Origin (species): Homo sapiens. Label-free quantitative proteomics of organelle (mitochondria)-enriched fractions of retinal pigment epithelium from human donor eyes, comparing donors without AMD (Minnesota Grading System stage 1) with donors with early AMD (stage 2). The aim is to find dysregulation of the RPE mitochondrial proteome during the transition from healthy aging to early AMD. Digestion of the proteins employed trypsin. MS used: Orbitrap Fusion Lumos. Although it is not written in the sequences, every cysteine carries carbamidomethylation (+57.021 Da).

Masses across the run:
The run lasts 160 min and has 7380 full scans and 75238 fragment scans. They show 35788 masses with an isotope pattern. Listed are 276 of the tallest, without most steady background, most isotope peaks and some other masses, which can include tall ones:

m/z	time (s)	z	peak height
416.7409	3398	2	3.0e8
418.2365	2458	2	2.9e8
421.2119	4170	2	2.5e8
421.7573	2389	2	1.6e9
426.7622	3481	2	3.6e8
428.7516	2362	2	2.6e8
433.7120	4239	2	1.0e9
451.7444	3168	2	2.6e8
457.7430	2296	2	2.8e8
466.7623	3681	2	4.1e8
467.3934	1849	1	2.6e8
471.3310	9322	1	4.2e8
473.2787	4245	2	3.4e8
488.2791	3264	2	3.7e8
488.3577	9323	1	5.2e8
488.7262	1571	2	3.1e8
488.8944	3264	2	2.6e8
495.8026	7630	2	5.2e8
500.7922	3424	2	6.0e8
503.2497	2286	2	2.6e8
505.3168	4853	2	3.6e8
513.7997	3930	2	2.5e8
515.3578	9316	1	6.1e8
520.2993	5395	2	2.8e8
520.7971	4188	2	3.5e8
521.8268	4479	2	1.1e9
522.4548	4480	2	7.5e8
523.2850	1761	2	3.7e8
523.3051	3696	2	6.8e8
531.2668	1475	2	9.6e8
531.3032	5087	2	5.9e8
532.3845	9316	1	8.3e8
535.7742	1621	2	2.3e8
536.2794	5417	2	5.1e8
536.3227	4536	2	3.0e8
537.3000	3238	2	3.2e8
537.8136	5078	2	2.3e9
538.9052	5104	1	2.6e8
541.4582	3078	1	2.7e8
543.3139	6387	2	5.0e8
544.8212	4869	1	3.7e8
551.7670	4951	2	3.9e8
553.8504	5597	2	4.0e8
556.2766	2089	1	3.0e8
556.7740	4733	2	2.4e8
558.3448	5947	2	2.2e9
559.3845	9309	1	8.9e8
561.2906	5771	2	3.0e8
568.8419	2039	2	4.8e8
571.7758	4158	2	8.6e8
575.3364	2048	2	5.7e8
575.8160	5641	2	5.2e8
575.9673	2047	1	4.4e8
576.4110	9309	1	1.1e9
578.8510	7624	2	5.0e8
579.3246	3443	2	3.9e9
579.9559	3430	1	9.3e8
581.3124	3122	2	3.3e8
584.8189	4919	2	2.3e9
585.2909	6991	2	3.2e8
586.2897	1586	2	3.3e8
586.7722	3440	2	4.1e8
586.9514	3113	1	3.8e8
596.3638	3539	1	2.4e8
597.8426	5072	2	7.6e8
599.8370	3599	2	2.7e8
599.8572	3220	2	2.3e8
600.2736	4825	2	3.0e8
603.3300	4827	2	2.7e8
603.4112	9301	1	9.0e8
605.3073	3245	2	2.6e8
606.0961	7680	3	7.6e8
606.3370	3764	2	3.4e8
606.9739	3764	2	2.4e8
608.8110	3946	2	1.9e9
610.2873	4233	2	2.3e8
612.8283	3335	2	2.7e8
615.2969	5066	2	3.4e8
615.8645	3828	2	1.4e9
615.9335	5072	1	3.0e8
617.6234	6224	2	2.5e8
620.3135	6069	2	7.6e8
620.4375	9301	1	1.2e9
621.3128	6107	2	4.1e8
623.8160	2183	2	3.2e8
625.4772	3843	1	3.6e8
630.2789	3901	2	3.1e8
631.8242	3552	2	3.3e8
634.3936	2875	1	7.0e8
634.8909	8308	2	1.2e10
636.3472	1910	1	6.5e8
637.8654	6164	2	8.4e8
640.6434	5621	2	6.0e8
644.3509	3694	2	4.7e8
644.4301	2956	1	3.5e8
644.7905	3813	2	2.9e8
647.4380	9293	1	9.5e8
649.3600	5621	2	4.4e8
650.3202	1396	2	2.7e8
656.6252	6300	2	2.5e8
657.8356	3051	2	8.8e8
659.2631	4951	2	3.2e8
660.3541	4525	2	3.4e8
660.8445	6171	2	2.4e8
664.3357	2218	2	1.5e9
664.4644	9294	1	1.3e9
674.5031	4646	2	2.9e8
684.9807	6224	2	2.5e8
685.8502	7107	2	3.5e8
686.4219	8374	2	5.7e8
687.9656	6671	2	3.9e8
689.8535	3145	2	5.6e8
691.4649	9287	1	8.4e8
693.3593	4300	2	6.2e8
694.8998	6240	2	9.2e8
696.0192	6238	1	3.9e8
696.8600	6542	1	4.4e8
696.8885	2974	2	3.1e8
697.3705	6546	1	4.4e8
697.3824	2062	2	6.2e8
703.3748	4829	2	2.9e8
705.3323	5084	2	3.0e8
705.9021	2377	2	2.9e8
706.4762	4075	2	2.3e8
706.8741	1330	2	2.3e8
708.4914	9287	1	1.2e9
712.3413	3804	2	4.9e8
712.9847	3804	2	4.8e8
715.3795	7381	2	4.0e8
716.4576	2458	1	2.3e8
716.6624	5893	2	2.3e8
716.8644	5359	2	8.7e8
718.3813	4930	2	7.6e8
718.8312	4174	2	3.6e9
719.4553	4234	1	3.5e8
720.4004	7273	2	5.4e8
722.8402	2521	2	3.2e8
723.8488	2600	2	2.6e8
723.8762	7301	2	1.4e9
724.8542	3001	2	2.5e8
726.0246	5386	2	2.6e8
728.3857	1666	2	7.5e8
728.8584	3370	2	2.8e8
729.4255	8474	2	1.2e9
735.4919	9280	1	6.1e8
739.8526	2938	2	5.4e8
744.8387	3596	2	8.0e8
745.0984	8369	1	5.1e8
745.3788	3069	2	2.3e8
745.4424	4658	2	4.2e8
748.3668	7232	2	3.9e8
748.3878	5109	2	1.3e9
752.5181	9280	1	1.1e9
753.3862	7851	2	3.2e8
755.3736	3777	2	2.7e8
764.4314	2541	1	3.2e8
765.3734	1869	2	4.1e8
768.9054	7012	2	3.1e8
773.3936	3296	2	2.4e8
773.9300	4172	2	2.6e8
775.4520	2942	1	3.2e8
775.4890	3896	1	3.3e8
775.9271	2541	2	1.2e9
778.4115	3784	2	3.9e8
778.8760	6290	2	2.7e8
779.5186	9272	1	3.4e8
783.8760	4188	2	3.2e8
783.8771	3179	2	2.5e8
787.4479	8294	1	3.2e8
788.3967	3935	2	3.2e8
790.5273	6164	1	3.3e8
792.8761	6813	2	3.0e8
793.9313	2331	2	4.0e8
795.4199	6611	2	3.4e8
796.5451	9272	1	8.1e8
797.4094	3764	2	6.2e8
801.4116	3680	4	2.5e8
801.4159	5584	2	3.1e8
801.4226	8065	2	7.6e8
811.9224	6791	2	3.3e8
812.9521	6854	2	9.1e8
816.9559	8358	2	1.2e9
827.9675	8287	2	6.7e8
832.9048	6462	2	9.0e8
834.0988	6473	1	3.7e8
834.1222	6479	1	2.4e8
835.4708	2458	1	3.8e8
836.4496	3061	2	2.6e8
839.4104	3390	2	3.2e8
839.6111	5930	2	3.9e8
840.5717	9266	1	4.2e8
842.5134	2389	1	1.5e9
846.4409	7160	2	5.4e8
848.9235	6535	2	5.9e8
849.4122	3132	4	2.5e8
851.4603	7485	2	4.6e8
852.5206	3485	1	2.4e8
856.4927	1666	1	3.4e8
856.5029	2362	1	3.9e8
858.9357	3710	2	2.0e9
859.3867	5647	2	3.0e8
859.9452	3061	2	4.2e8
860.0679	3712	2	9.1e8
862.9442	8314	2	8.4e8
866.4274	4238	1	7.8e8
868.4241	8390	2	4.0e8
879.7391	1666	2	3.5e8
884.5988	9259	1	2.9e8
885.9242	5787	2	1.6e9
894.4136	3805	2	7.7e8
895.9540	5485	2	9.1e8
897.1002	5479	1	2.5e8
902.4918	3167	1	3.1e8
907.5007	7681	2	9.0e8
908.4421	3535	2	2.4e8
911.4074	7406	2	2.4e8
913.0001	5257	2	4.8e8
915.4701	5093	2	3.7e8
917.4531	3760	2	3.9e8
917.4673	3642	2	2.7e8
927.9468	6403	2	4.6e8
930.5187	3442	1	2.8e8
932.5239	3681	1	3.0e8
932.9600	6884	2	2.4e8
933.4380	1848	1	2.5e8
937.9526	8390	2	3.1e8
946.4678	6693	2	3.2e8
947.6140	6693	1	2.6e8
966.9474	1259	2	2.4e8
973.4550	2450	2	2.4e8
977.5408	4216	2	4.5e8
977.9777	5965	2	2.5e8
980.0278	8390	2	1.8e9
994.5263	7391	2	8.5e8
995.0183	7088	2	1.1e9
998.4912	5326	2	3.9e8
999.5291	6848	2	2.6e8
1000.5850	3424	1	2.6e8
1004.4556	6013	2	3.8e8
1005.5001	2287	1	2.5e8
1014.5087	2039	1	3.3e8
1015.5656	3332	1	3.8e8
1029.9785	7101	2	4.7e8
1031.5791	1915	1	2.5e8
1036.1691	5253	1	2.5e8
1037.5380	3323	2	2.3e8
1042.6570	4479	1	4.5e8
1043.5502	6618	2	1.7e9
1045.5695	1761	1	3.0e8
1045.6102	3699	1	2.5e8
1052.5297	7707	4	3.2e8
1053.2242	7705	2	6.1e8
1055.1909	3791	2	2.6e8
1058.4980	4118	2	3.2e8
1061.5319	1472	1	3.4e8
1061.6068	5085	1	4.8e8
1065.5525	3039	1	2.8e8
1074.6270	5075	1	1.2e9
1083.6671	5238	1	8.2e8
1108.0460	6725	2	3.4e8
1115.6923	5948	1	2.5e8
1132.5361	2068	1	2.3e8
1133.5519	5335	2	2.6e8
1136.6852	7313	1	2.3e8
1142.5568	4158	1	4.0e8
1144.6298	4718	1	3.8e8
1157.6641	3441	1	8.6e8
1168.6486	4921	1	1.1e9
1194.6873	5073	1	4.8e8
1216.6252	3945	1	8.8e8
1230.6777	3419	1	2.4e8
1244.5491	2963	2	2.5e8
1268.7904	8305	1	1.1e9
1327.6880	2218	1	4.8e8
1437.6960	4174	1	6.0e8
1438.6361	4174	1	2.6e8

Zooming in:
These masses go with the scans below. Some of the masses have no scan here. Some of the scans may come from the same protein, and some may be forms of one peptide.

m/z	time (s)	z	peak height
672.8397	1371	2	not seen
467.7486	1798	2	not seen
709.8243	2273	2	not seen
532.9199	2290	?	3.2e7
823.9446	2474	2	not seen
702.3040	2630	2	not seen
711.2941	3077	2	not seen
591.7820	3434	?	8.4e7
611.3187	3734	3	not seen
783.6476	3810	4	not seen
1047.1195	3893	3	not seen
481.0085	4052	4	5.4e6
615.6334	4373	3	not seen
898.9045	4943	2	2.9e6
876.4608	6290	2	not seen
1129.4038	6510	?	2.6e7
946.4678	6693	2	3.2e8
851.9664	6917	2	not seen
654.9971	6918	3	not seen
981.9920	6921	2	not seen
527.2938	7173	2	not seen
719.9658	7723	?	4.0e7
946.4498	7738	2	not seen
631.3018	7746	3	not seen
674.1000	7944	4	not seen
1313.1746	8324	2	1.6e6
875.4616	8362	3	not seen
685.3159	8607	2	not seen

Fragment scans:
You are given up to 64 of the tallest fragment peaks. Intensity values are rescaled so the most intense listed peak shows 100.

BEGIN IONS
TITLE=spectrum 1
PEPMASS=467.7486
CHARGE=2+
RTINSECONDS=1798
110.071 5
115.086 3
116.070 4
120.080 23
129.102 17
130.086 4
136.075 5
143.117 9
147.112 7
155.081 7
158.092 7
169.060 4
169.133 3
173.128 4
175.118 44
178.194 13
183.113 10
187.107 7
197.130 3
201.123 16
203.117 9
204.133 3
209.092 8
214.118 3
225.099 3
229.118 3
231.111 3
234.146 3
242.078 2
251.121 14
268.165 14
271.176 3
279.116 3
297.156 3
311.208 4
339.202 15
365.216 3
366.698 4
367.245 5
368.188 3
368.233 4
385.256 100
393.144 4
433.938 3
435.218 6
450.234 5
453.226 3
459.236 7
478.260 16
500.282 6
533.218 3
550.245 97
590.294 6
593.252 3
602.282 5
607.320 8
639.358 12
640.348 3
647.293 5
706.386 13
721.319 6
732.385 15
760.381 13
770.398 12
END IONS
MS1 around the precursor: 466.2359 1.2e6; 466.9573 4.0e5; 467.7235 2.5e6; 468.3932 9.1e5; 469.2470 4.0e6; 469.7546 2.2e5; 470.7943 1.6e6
Interpretation: FMRDPIR 99%
Labelled peaks:
175.118 y1
385.256 y3
500.282 y4
279.116 b2
435.218 b3
550.245 b4
647.293 b5
760.381 b6
158.092 y1-NH3
271.176 y2-NH3
367.245 y3-H2O
368.233 y3-NH3
639.358 y5-NH3
770.398 y6-NH3
533.218 b4-NH3
251.121 a2
732.385 a6
459.236 prec-NH3^2
120.080 imm. F

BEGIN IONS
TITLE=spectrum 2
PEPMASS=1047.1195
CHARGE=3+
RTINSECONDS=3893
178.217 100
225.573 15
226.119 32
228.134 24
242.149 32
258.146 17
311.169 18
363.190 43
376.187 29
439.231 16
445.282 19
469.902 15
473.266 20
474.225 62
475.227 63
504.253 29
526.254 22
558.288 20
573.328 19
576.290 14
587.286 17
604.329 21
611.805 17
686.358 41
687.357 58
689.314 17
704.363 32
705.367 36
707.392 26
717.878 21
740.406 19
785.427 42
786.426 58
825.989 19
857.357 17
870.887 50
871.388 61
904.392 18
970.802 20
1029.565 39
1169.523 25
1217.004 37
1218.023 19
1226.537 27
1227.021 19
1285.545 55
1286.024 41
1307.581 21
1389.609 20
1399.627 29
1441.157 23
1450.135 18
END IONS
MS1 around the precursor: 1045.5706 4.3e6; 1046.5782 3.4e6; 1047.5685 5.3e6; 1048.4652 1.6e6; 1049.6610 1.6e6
Interpretation: IQNTLHCCGVTDYRDWTDTNYYSEK 90%
Labelled peaks:
363.190 y3
526.254 y4
689.314 y5
870.887 y13^2
1217.004 y19^2
1285.545 y20^2
242.149 b2
707.392 b6
1399.627 b12
1307.581 b21^2
258.146 y2-H2O
439.231 b4-H2O
871.388 y13^2+i

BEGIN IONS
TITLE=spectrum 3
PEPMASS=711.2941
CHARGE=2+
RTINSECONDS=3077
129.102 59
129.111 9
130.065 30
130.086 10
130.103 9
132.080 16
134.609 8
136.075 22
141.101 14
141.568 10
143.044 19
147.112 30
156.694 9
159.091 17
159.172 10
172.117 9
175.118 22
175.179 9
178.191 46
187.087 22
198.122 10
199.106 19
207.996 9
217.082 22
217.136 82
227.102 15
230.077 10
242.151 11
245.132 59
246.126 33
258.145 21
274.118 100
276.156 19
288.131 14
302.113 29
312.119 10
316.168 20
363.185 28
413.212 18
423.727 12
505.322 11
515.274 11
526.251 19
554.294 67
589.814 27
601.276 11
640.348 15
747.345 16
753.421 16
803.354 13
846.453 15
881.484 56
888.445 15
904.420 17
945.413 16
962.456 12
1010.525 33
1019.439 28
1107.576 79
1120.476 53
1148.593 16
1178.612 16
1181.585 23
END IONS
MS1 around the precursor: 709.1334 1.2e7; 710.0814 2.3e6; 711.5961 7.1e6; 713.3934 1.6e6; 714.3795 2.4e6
Interpretation: DWTDTNYYSEK 99%
Labelled peaks:
147.112 y1
276.156 y2
363.185 y3
526.251 y4
803.354 y6
1019.439 y8
1120.476 y9
302.113 b2
129.102 y1-H2O
130.086 y1-NH3
258.145 y2-H2O
274.118 a2
136.075 imm. Y
159.091 imm. W
Another precursor seems to contribute: MLAPEGALNIHEK/2 at m/z 711.87, with b2 245.132, b3 316.168, y3 413.212, y6 753.421, y8 881.484, b10 1010.525, y10 1107.576, y11 1178.612

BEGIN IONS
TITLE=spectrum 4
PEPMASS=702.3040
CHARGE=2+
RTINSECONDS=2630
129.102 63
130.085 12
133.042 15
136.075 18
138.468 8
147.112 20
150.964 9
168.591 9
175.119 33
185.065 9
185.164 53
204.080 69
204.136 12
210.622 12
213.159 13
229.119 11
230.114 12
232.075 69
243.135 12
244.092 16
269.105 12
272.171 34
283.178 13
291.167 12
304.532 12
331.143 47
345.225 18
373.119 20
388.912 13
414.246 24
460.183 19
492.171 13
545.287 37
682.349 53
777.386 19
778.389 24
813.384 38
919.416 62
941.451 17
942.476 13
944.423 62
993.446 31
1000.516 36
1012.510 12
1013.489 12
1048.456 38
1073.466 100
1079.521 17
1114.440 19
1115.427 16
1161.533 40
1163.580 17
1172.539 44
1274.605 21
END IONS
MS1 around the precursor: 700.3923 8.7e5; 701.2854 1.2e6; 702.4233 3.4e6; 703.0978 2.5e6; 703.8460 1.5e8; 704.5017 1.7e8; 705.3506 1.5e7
Interpretation: CAVEMMHMAAPR 99%
Labelled peaks:
175.119 y1
272.171 y2
414.246 y4
545.287 y5
682.349 y6
813.384 y7
944.423 y8
1073.466 y9
1172.539 y10
232.075 b2
331.143 b3
460.183 b4
133.042 a1
204.080 a2
229.119 int. VE
269.105 int. MH

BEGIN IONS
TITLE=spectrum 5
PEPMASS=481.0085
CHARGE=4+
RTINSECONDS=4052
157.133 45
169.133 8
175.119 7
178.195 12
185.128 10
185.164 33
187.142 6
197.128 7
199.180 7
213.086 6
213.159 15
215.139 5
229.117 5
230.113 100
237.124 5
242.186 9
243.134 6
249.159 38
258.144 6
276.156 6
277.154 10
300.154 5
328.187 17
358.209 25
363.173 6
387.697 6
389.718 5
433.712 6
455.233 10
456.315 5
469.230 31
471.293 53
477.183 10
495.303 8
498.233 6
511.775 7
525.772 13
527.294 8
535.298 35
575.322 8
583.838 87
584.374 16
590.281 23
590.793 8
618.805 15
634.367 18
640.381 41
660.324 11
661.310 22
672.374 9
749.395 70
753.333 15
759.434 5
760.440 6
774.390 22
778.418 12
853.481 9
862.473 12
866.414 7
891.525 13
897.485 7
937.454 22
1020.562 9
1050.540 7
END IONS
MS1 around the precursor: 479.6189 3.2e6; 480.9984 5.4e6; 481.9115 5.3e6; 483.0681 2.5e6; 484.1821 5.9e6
Interpretation: ALSDHHIYLEGTLLKPN 99%
Labelled peaks:
230.113 y2
358.209 y3
471.293 y4
584.374 y5
185.128 b2
661.310 b6
774.390 b7
387.697 b7^2
937.454 b8
469.230 b8^2
1050.540 b9
525.772 b9^2
618.805 b11^2
213.086 y2-NH3
853.481 y8-H2O
660.324 b12-H2O^2
157.133 a2
187.142 int. TL-CO
197.128 int. TL-H2O
215.139 int. TL
242.186 int. LK
243.134 int. LE
249.159 int. IY-CO
277.154 int. IY
300.154 int. LEG
456.315 int. TLLK
477.183 int. SDHH
527.294 int. HIYL

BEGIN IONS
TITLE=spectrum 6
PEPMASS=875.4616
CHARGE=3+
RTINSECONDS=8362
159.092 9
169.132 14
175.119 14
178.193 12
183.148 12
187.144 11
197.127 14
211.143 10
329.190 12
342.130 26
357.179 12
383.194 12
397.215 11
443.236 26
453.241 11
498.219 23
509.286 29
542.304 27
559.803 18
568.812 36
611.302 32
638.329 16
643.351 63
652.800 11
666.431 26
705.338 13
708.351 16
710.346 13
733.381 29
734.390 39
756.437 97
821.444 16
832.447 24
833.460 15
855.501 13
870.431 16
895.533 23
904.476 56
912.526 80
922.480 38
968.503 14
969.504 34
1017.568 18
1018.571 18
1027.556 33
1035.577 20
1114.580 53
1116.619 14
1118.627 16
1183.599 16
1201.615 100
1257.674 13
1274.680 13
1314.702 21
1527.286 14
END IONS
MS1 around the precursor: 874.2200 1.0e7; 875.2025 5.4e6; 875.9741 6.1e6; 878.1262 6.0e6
Interpretation: IPADVDPLTITSSLSSDGVLTVNGPR 99%
Labelled peaks:
175.119 y1
329.190 y3
443.236 y4
542.304 y5
643.351 y6
756.437 y7
855.501 y8
912.526 y9
1027.556 y10
1114.580 y11
1201.615 y12
1314.702 y13
211.143 b2
397.215 b4
611.302 b6
708.351 b7
821.444 b8
922.480 b9
1035.577 b10
1183.599 y12-H2O
904.476 b9-H2O
1017.568 b10-H2O
1118.627 b11-H2O
183.148 a2
383.194 int. PADV
498.219 int. PADVD
1018.571 b10-H2O+i

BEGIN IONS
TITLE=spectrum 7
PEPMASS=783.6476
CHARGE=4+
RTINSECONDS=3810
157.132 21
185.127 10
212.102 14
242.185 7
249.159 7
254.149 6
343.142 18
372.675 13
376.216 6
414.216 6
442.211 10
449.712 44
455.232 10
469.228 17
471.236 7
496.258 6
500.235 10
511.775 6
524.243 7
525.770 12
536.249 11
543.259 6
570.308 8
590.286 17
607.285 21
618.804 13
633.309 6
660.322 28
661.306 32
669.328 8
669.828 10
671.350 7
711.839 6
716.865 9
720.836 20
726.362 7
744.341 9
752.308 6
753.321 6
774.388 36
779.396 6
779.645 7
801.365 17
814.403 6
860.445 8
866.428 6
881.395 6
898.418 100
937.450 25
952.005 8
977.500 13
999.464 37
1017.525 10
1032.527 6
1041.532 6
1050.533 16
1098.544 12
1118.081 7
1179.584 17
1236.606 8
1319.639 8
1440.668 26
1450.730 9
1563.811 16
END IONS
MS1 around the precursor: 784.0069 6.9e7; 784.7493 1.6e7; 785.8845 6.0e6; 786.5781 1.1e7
Compared with scan 5, this peptide measures about 1210.56 Da heavier. Recurring here: scan 5's b2, b6, b7, b8, b8^2, b9, b9^2 and b11^2. Shifted by that mass: scan 5's y2 to 1440.668 (y13 here).
Interpretation: ALSDHHIYLEGTLLKPNMVTPGHACTQK 99%
Labelled peaks:
376.216 y3
536.249 y4
607.285 y5
744.341 y6
372.675 y6^2
801.365 y7
898.418 y8
449.712 y8^2
999.464 y9
500.235 y9^2
1098.544 y10
1440.668 y13
720.836 y13^2
1041.532 y19^2
185.127 b2
524.243 b5
661.306 b6
774.388 b7
937.450 b8
469.228 b8^2
1050.533 b9
525.770 b9^2
1179.584 b10
590.286 b10^2
1236.606 b11
618.804 b11^2
669.328 b12^2
1450.730 b13
1563.811 b14
952.005 b17^2
1017.525 b18^2
881.395 y8-NH3
711.839 y13-H2O^2
254.149 b3-H2O
1032.527 b9-H2O
1319.639 b12-H2O
660.322 b12-H2O^2
716.865 b13-H2O^2
157.132 a2
633.309 a6
779.396 prec-NH3^4
212.102 int. PN
242.185 int. LK
343.142 int. PNM
442.211 int. PNMV
471.236 int. KPNM
543.259 int. PNMVT
669.828 b12^2+i
779.645 prec-NH3^4+i

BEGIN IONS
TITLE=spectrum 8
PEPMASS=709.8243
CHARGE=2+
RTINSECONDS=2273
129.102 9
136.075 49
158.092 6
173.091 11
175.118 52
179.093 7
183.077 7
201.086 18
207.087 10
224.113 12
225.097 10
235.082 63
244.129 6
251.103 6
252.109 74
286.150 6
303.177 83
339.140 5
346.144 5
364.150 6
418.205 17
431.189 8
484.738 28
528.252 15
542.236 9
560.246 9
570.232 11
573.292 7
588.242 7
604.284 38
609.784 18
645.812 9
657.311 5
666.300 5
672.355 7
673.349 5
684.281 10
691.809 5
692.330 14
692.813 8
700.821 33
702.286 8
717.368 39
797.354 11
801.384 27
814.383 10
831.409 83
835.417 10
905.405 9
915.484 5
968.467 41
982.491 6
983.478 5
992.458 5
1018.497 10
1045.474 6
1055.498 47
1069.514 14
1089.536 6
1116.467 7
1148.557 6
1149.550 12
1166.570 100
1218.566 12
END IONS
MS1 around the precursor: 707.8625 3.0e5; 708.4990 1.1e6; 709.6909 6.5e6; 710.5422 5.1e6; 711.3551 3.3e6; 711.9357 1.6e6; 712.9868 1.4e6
Interpretation: EAYSHNLWDGAR 99%
Labelled peaks:
175.118 y1
303.177 y3
418.205 y4
604.284 y5
717.368 y6
831.409 y7
968.467 y8
484.738 y8^2
1055.498 y9
528.252 y9^2
1218.566 y10
609.784 y10^2
201.086 b2
364.150 b3
588.242 b5
702.286 b6
1116.467 b9
158.092 y1-NH3
286.150 y3-NH3
814.383 y7-NH3
183.077 b2-H2O
346.144 b3-H2O
570.232 b5-H2O
797.354 b7-H2O
173.091 a2
560.246 a5
700.821 prec-H2O^2
207.087 int. SH-H2O
225.097 int. SH
251.103 int. YS
339.140 int. SHN
136.075 imm. Y
Another precursor seems to contribute: NHPSFYVFNHR/2 at m/z 709.34, with b2 252.109, y4 573.292, y5 672.355, y6 835.417, y7 982.491, b8 992.458, y8 1069.514, y9 1166.570

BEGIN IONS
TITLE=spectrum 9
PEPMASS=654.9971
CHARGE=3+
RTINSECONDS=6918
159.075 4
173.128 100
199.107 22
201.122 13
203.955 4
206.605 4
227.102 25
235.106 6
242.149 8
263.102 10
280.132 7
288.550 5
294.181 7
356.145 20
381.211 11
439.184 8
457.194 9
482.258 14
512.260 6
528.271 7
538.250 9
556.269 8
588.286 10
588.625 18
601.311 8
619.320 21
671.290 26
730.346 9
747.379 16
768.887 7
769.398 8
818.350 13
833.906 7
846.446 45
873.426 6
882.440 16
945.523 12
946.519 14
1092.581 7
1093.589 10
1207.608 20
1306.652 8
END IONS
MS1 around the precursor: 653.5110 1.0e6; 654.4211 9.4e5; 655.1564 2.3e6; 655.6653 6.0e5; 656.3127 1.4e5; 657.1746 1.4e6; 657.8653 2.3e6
Interpretation: SLPEETVDFVVQHTSFK 99%
Labelled peaks:
294.181 y2
381.211 y3
482.258 y4
619.320 y5
747.379 y6
846.446 y7
945.523 y8
1092.581 y9
1207.608 y10
768.887 y13^2
201.122 b2
601.311 y5-H2O
730.346 y6-NH3
873.426 y15-NH3^2
538.250 b5-H2O
173.128 a2
199.107 int. PE-CO
227.102 int. PE
235.106 int. SF
263.102 int. DF
356.145 int. PEE
457.194 int. PEET
671.290 int. PEETVD
946.519 y8+i
1093.589 y9+i

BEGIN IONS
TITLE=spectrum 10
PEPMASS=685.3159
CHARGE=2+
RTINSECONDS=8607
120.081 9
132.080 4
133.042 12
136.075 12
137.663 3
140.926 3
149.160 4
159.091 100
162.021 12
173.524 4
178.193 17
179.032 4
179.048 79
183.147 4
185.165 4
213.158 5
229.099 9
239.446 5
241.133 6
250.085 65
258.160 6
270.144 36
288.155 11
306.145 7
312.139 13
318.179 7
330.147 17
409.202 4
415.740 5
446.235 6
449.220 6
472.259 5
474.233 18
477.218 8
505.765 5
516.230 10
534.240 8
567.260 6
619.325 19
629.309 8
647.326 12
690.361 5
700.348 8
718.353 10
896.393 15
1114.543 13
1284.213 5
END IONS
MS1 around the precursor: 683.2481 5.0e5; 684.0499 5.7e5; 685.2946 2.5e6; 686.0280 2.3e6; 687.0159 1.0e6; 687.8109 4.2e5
Interpretation: SSLWPMTFGLAC 85%
Labelled peaks:
179.048 y1
250.085 y2
567.260 y5
896.393 y8
288.155 b3
474.233 b4
270.144 b3-H2O
446.235 a4
229.099 int. PM
306.145 int. TFG
312.139 int. PMT-H2O
318.179 int. FGL
330.147 int. PMT
477.218 int. PMTF
516.230 int. WPMT
534.240 int. PMTFG
120.081 imm. F
133.042 imm. C(cam)
159.091 imm. W

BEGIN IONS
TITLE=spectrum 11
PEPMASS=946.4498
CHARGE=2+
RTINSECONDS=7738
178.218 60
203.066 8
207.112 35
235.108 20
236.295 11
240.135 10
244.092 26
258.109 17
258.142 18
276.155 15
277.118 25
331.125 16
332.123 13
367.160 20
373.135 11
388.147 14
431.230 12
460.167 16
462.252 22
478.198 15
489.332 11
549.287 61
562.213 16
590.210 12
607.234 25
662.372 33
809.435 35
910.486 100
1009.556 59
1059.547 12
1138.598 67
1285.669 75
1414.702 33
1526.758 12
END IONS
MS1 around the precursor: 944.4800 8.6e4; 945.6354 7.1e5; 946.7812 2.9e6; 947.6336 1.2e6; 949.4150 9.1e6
Interpretation: FSDQEFEVTFLSSVEK 99%
Labelled peaks:
276.155 y2
462.252 y4
549.287 y5
662.372 y6
809.435 y7
910.486 y8
1009.556 y9
1138.598 y10
1285.669 y11
1414.702 y12
235.108 b2
478.198 b4
607.234 b5
258.142 y2-H2O
332.123 b3-H2O
590.210 b5-NH3
207.112 a2
203.066 int. SD
244.092 int. DQ
258.109 int. QE
277.118 int. EF
331.125 int. SDQ
373.135 int. DQE
460.167 int. SDQE

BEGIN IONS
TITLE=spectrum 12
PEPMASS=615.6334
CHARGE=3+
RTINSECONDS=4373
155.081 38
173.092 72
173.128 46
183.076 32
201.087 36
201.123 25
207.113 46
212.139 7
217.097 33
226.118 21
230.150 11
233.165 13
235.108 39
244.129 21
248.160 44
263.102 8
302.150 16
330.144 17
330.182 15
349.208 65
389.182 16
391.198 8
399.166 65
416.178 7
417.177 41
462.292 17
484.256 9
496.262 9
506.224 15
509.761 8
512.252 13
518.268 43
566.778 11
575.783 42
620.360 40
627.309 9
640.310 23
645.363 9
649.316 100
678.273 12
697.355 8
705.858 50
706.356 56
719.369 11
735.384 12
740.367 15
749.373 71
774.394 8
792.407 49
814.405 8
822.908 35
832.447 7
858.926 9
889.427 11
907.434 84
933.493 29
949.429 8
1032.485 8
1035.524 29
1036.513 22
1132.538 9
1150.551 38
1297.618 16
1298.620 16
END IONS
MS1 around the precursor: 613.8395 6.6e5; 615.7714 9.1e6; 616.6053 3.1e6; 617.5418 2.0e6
Interpretation: EAFSLFDKDGDGTITTK 99%
Labelled peaks:
248.160 y2
349.208 y3
462.292 y4
620.360 y6
735.384 y7
792.407 y8
907.434 y9
1035.524 y10
518.268 y10^2
1150.551 y11
575.783 y11^2
1297.618 y12
649.316 y12^2
705.858 y13^2
749.373 y14^2
822.908 y15^2
201.087 b2
230.150 y2-H2O
774.394 y8-H2O
889.427 y9-H2O
509.761 y10-NH3^2
1132.538 y11-H2O
566.778 y11-H2O^2
640.310 y12-H2O^2
740.367 y14-H2O^2
183.076 b2-H2O
330.144 b3-H2O
417.177 b4-H2O
173.092 a2
173.128 int. SL-CO
201.123 int. SL
207.113 int. FS-CO
217.097 int. FS-H2O
235.108 int. FS
244.129 int. DK
263.102 int. FD
391.198 int. FDK
416.178 int. DKDG
506.224 int. FDKD
706.356 y13^2+i
1298.620 y12+i

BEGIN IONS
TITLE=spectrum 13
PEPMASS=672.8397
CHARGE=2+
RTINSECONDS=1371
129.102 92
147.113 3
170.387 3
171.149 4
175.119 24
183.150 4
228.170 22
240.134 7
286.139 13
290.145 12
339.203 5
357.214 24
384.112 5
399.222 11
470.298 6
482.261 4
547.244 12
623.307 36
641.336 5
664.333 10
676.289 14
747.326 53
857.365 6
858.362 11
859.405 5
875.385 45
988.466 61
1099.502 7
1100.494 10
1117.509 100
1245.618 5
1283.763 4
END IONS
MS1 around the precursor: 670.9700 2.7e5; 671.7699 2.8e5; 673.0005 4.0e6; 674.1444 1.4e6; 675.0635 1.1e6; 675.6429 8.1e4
Interpretation: VKELQAEQEDR 99%
Labelled peaks:
175.119 y1
290.145 y2
547.244 y4
676.289 y5
747.326 y6
875.385 y7
988.466 y8
1117.509 y9
1245.618 y10
623.307 y10^2
228.170 b2
357.214 b3
470.298 b4
857.365 y7-H2O
858.362 y7-NH3
1099.502 y9-H2O
1100.494 y9-NH3
339.203 b3-H2O
664.333 prec-NH3^2

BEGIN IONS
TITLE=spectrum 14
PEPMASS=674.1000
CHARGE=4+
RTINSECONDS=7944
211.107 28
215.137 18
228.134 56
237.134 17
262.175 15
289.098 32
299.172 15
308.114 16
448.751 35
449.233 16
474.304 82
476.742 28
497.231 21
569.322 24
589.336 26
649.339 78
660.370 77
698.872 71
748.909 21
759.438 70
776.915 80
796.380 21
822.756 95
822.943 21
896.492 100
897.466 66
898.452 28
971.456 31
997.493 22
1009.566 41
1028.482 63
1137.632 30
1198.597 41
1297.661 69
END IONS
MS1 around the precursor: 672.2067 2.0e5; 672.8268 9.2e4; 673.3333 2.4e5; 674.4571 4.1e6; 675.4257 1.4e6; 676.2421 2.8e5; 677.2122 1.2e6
Interpretation: VQAERPDTMLGVVCGALHVADVSLR 99%
Labelled peaks:
474.304 y4
589.336 y5
660.370 y6
759.438 y7
896.492 y8
448.751 y8^2
1009.566 y9
1137.632 y11
569.322 y11^2
776.915 y15^2
822.756 y23^3
228.134 b2
299.172 b3
796.380 b7
449.233 b8^2
1028.482 b9
1198.597 b11
1297.661 b12
649.339 b12^2
698.872 b13^2
211.107 b2-NH3
237.134 int. HV
289.098 int. CGA

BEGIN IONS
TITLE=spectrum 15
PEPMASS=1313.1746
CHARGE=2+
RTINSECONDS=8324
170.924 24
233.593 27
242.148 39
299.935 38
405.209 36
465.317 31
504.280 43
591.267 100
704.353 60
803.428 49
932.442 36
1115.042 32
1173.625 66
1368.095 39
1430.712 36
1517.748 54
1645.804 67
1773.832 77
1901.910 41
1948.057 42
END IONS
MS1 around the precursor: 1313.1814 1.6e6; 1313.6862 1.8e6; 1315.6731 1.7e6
Interpretation: LGALQQLQQQSQELQEVLGETER 99%
Labelled peaks:
405.209 y3
591.267 y5
704.353 y6
803.428 y7
1173.625 y10
1430.712 y12
1517.748 y13
1645.804 y14
1773.832 y15
1901.910 y16
242.148 b3

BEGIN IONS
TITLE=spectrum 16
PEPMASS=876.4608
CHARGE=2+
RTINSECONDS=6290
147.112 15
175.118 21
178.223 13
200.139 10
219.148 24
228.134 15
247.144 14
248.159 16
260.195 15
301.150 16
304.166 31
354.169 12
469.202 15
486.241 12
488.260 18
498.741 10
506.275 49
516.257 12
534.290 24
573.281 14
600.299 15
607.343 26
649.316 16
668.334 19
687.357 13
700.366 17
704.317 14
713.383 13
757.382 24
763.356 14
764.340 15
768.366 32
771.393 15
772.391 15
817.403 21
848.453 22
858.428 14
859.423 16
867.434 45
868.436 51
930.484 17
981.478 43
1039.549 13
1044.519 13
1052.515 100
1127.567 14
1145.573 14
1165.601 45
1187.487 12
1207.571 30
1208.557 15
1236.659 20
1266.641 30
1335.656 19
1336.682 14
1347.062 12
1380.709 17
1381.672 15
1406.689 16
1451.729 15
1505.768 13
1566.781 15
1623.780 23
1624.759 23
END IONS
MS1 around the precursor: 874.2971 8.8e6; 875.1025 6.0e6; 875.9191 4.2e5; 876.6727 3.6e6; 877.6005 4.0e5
Interpretation: Q[-17.0265]GPLHGMLINTPYVTK 70%
Labelled peaks:
147.112 y1
248.159 y2
607.343 y5
1236.659 y11
687.357 y12^2
516.257 b5
573.281 b6
704.317 b7
817.403 b8
930.484 b9
1044.519 b10
1145.573 b11
1127.567 b11-H2O
488.260 a5

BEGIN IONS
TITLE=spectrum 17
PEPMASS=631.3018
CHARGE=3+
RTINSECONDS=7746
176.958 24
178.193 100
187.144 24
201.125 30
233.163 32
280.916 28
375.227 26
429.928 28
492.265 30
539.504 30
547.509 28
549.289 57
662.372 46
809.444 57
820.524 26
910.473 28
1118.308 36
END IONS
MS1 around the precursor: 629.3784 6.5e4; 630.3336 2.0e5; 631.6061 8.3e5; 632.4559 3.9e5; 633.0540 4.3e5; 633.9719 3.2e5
Same neutral mass as scan 11, in a different charge state and at about the same time. Recurring here: that scan's y5, y6 and y7.
Interpretation: FSDQEFEVTFLSSVEK 90%
Labelled peaks:
375.227 y3
549.289 y5
662.372 y6
809.444 y7

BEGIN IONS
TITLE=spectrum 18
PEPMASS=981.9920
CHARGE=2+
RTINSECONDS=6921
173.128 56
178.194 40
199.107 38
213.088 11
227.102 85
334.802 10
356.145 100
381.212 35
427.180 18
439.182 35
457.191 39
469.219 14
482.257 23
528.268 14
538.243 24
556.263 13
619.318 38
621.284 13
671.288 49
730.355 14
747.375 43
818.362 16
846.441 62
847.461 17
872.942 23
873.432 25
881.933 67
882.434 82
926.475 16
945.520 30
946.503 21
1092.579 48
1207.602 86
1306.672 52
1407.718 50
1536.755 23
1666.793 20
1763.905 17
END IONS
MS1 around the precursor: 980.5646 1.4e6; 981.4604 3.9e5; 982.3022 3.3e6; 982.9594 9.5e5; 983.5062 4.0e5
Same neutral mass as scan 9, at another charge and at about the same time. Recurring here: that scan's y3, y4, y5, y6, y7, y8, y9 and y10.
Interpretation: SLPEETVDFVVQHTSFK 99%
Labelled peaks:
381.212 y3
482.257 y4
619.318 y5
747.375 y6
846.441 y7
945.520 y8
1092.579 y9
1207.602 y10
1306.672 y11
1407.718 y12
1536.755 y13
881.933 y15^2
556.263 b5
730.355 y6-NH3
538.243 b5-H2O
173.128 a2
199.107 int. PE-CO
227.102 int. PE
356.145 int. PEE
457.191 int. PEET
671.288 int. PEETVD
882.434 y15^2+i

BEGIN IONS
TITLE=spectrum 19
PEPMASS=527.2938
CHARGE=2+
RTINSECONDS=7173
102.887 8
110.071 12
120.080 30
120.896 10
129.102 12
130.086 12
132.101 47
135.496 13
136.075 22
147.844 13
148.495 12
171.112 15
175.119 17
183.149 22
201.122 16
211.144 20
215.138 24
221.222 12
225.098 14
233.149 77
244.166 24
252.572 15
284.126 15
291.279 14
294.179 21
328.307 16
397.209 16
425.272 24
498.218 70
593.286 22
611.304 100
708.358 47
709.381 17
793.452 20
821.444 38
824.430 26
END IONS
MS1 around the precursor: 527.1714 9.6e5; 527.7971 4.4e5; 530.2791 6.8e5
Relative to scan 6, this peptide measures about 1570.79 Da lighter. Shared peaks include scan 6's b2, b4, b6, b7 and b8.
Interpretation: IPADVDPLTI 99%
Labelled peaks:
132.101 y1
233.149 y2
211.144 b2
397.209 b4
611.304 b6
708.358 b7
821.444 b8
215.138 y2-H2O
425.272 y4-H2O
593.286 b6-H2O
183.149 a2
284.126 int. PAD
498.218 int. PADVD

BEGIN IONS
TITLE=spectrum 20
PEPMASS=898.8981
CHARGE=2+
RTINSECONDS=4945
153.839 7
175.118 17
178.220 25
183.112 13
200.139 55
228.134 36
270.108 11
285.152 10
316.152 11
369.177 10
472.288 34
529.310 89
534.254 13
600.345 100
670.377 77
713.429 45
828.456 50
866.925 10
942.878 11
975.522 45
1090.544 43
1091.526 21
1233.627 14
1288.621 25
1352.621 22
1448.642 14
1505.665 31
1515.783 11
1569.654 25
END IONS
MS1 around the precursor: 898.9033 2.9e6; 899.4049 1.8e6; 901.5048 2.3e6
Interpretation: NLGCDM[+15.9949]DFDIAGPSIR 99%
Labelled peaks:
175.118 y1
472.288 y4
529.310 y5
600.345 y6
713.429 y7
828.456 y8
975.522 y9
1090.544 y10
1352.621 y12
1569.654 y14
228.134 b2
285.152 b3
1288.621 y12-CH4SO
1448.642 y13-CH4SO
1505.665 y14-CH4SO
200.139 a2

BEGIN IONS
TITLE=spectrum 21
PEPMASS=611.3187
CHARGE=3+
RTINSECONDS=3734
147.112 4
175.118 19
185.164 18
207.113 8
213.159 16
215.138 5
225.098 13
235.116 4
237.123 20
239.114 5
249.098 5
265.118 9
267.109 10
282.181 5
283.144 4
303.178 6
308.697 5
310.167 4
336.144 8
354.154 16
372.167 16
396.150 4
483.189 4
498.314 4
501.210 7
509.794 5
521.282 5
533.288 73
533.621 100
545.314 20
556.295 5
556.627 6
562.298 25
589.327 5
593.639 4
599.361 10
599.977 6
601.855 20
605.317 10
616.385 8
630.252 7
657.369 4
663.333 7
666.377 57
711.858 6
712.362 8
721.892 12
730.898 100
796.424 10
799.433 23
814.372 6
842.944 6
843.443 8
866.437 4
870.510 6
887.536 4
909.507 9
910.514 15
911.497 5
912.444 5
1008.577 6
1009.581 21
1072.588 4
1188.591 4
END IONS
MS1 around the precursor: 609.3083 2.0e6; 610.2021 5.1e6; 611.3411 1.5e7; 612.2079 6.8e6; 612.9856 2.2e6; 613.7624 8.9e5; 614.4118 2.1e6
Interpretation: FSHEEIAMATVTALRR 99%
Labelled peaks:
175.118 y1
616.385 y5
308.697 y5^2
887.536 y8
509.794 y9^2
545.314 y10^2
601.855 y11^2
666.377 y12^2
730.898 y13^2
799.433 y14^2
533.288 y14^3
842.944 y15^2
562.298 y15^3
372.167 b3
501.210 b4
630.252 b5
814.372 b7
498.314 y4-NH3
599.361 y5-NH3
870.510 y8-NH3
1072.588 y10-NH3
657.369 y12-H2O^2
721.892 y13-H2O^2
354.154 b3-H2O
207.113 a2
605.317 prec-H2O^3
225.098 int. SH
239.114 int. HE-CO
249.098 int. HE-H2O
267.109 int. HE
396.150 int. HEE
533.621 y14^3+i
843.443 y15^2+i

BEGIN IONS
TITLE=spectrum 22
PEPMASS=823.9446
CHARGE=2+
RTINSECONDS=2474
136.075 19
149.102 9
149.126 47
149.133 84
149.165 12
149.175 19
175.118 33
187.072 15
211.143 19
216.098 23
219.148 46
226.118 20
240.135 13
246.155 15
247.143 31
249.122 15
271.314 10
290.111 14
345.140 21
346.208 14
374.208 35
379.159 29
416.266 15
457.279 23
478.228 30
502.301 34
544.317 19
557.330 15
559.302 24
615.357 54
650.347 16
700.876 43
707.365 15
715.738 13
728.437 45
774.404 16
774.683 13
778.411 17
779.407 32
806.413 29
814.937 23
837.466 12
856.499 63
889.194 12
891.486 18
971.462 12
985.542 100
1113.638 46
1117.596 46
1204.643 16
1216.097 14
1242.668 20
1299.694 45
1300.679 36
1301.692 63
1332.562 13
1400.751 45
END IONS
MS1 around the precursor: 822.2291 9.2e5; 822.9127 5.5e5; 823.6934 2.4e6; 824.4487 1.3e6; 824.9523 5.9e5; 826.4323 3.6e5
Interpretation: VFTGEKEQLAQAVAR 99%
Labelled peaks:
175.118 y1
246.155 y2
416.266 y4
544.317 y5
615.357 y6
728.437 y7
856.499 y8
985.542 y9
1113.638 y10
557.330 y10^2
1242.668 y11
1299.694 y12
650.347 y12^2
1400.751 y13
700.876 y13^2
774.404 y14^2
247.143 b2
219.148 a2
814.937 prec-H2O^2
187.072 int. GE
249.122 int. FT

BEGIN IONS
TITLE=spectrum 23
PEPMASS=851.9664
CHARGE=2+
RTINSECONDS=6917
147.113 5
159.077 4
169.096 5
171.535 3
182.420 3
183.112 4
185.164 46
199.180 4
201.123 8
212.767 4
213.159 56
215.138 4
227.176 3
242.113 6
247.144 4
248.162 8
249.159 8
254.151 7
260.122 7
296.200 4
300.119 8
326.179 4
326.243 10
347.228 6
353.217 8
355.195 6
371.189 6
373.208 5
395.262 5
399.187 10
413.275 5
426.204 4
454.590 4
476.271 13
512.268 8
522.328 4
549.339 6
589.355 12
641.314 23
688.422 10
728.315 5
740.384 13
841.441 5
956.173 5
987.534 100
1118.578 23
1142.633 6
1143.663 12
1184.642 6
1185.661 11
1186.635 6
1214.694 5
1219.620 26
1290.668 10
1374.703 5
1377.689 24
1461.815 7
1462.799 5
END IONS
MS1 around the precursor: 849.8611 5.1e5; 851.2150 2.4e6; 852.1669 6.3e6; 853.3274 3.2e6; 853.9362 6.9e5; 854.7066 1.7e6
Interpretation: VLLSATMPSDVLEVTK 99%
Labelled peaks:
147.113 y1
248.162 y2
347.228 y3
476.271 y4
589.355 y5
688.422 y6
987.534 y9
1118.578 y10
1219.620 y11
1290.668 y12
1377.689 y13
213.159 b2
326.243 b3
413.275 b4
395.262 b4-H2O
185.164 a2
159.077 int. SA
183.112 int. LS-H2O
199.180 int. LL-CO
201.123 int. LS
227.176 int. LL
242.113 int. SAT-H2O
260.122 int. SAT
300.119 int. PSD
373.208 int. LSAT
399.187 int. PSDV
512.268 int. PSDVL
641.314 int. PSDVLE

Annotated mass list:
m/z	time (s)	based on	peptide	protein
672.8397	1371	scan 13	VKELQAEQEDR	HDLBP
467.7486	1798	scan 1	FMRDPIR	EIF4A1 (or a close relative)
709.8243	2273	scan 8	EAYSHNLWDGAR	TMEM68
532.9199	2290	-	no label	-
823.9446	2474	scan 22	VFTGEKEQLAQAVAR	HDLBP
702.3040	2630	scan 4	CAVEMMHMAAPR	NDUFS7
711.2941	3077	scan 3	DWTDTNYYSEK	TSPAN6
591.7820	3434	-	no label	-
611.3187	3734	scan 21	FSHEEIAMATVTALRR	ALDOA
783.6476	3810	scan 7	ALSDHHIYLEGTLLKPNMVTPGHACTQK	ALDOA
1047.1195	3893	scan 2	IQNTLHCCGVTDYRDWTDTNYYSEK	TSPAN6
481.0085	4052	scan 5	ALSDHHIYLEGTLLKPN	ALDOA
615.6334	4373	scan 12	EAFSLFDKDGDGTITTK	CALM1
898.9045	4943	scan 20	NLGCDM[+15.9949]DFDIAGPSIR	VDAC1
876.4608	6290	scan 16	Q[-17.0265]GPLHGMLINTPYVTK (uncertain)	ACACA, if the peptide is right
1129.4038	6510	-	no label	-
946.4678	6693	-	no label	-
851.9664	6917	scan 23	VLLSATMPSDVLEVTK	EIF4A1
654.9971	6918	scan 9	SLPEETVDFVVQHTSFK	SULT1A1
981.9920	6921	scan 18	SLPEETVDFVVQHTSFK	SULT1A1
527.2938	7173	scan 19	IPADVDPLTI	CRYAB
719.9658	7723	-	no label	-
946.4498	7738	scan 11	FSDQEFEVTFLSSVEK	ALG11
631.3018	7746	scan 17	FSDQEFEVTFLSSVEK	ALG11
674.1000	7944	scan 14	VQAERPDTMLGVVCGALHVADVSLR	ACACA
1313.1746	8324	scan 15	LGALQQLQQQSQELQEVLGETER	TCIRG1
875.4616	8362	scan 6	IPADVDPLTITSSLSSDGVLTVNGPR	CRYAB
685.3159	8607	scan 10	SSLWPMTFGLAC	NDUFS7

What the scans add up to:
- Scans 1 and 23: 2 peptides of Eukaryotic initiation factor 4A-I (EIF4A1, P60842). These scans cover residues 210-225 and 227-233 of its 406 residues. 1 of the peptides could also come from a close relative.
- Scans 2 and 3: 2 peptides of Tetraspanin-6 (TSPAN6, O43657). These scans cover residues 147-171 of its 245 residues.
- Scans 4 and 10: 2 peptides of NADH dehydrogenase [ubiquinone] iron-sulfur protein 7, mitochondrial (NDUFS7, O75251). These scans cover residues 77-100 of its 213 residues.
- Scans 5, 7 and 21: 3 peptides of Fructose-bisphosphate aldolase A (ALDOA, P04075). These scans cover residues 216-259 of its 364 residues.
- Scans 6 and 19: 2 peptides of Alpha-crystallin B chain (CRYAB, P02511). These scans cover residues 124-149 of its 175 residues.
- Scans 13 and 22: 2 peptides of Vigilin (HDLBP, Q00341). These scans cover residues 269-283 and 1038-1048 of its 1268 residues.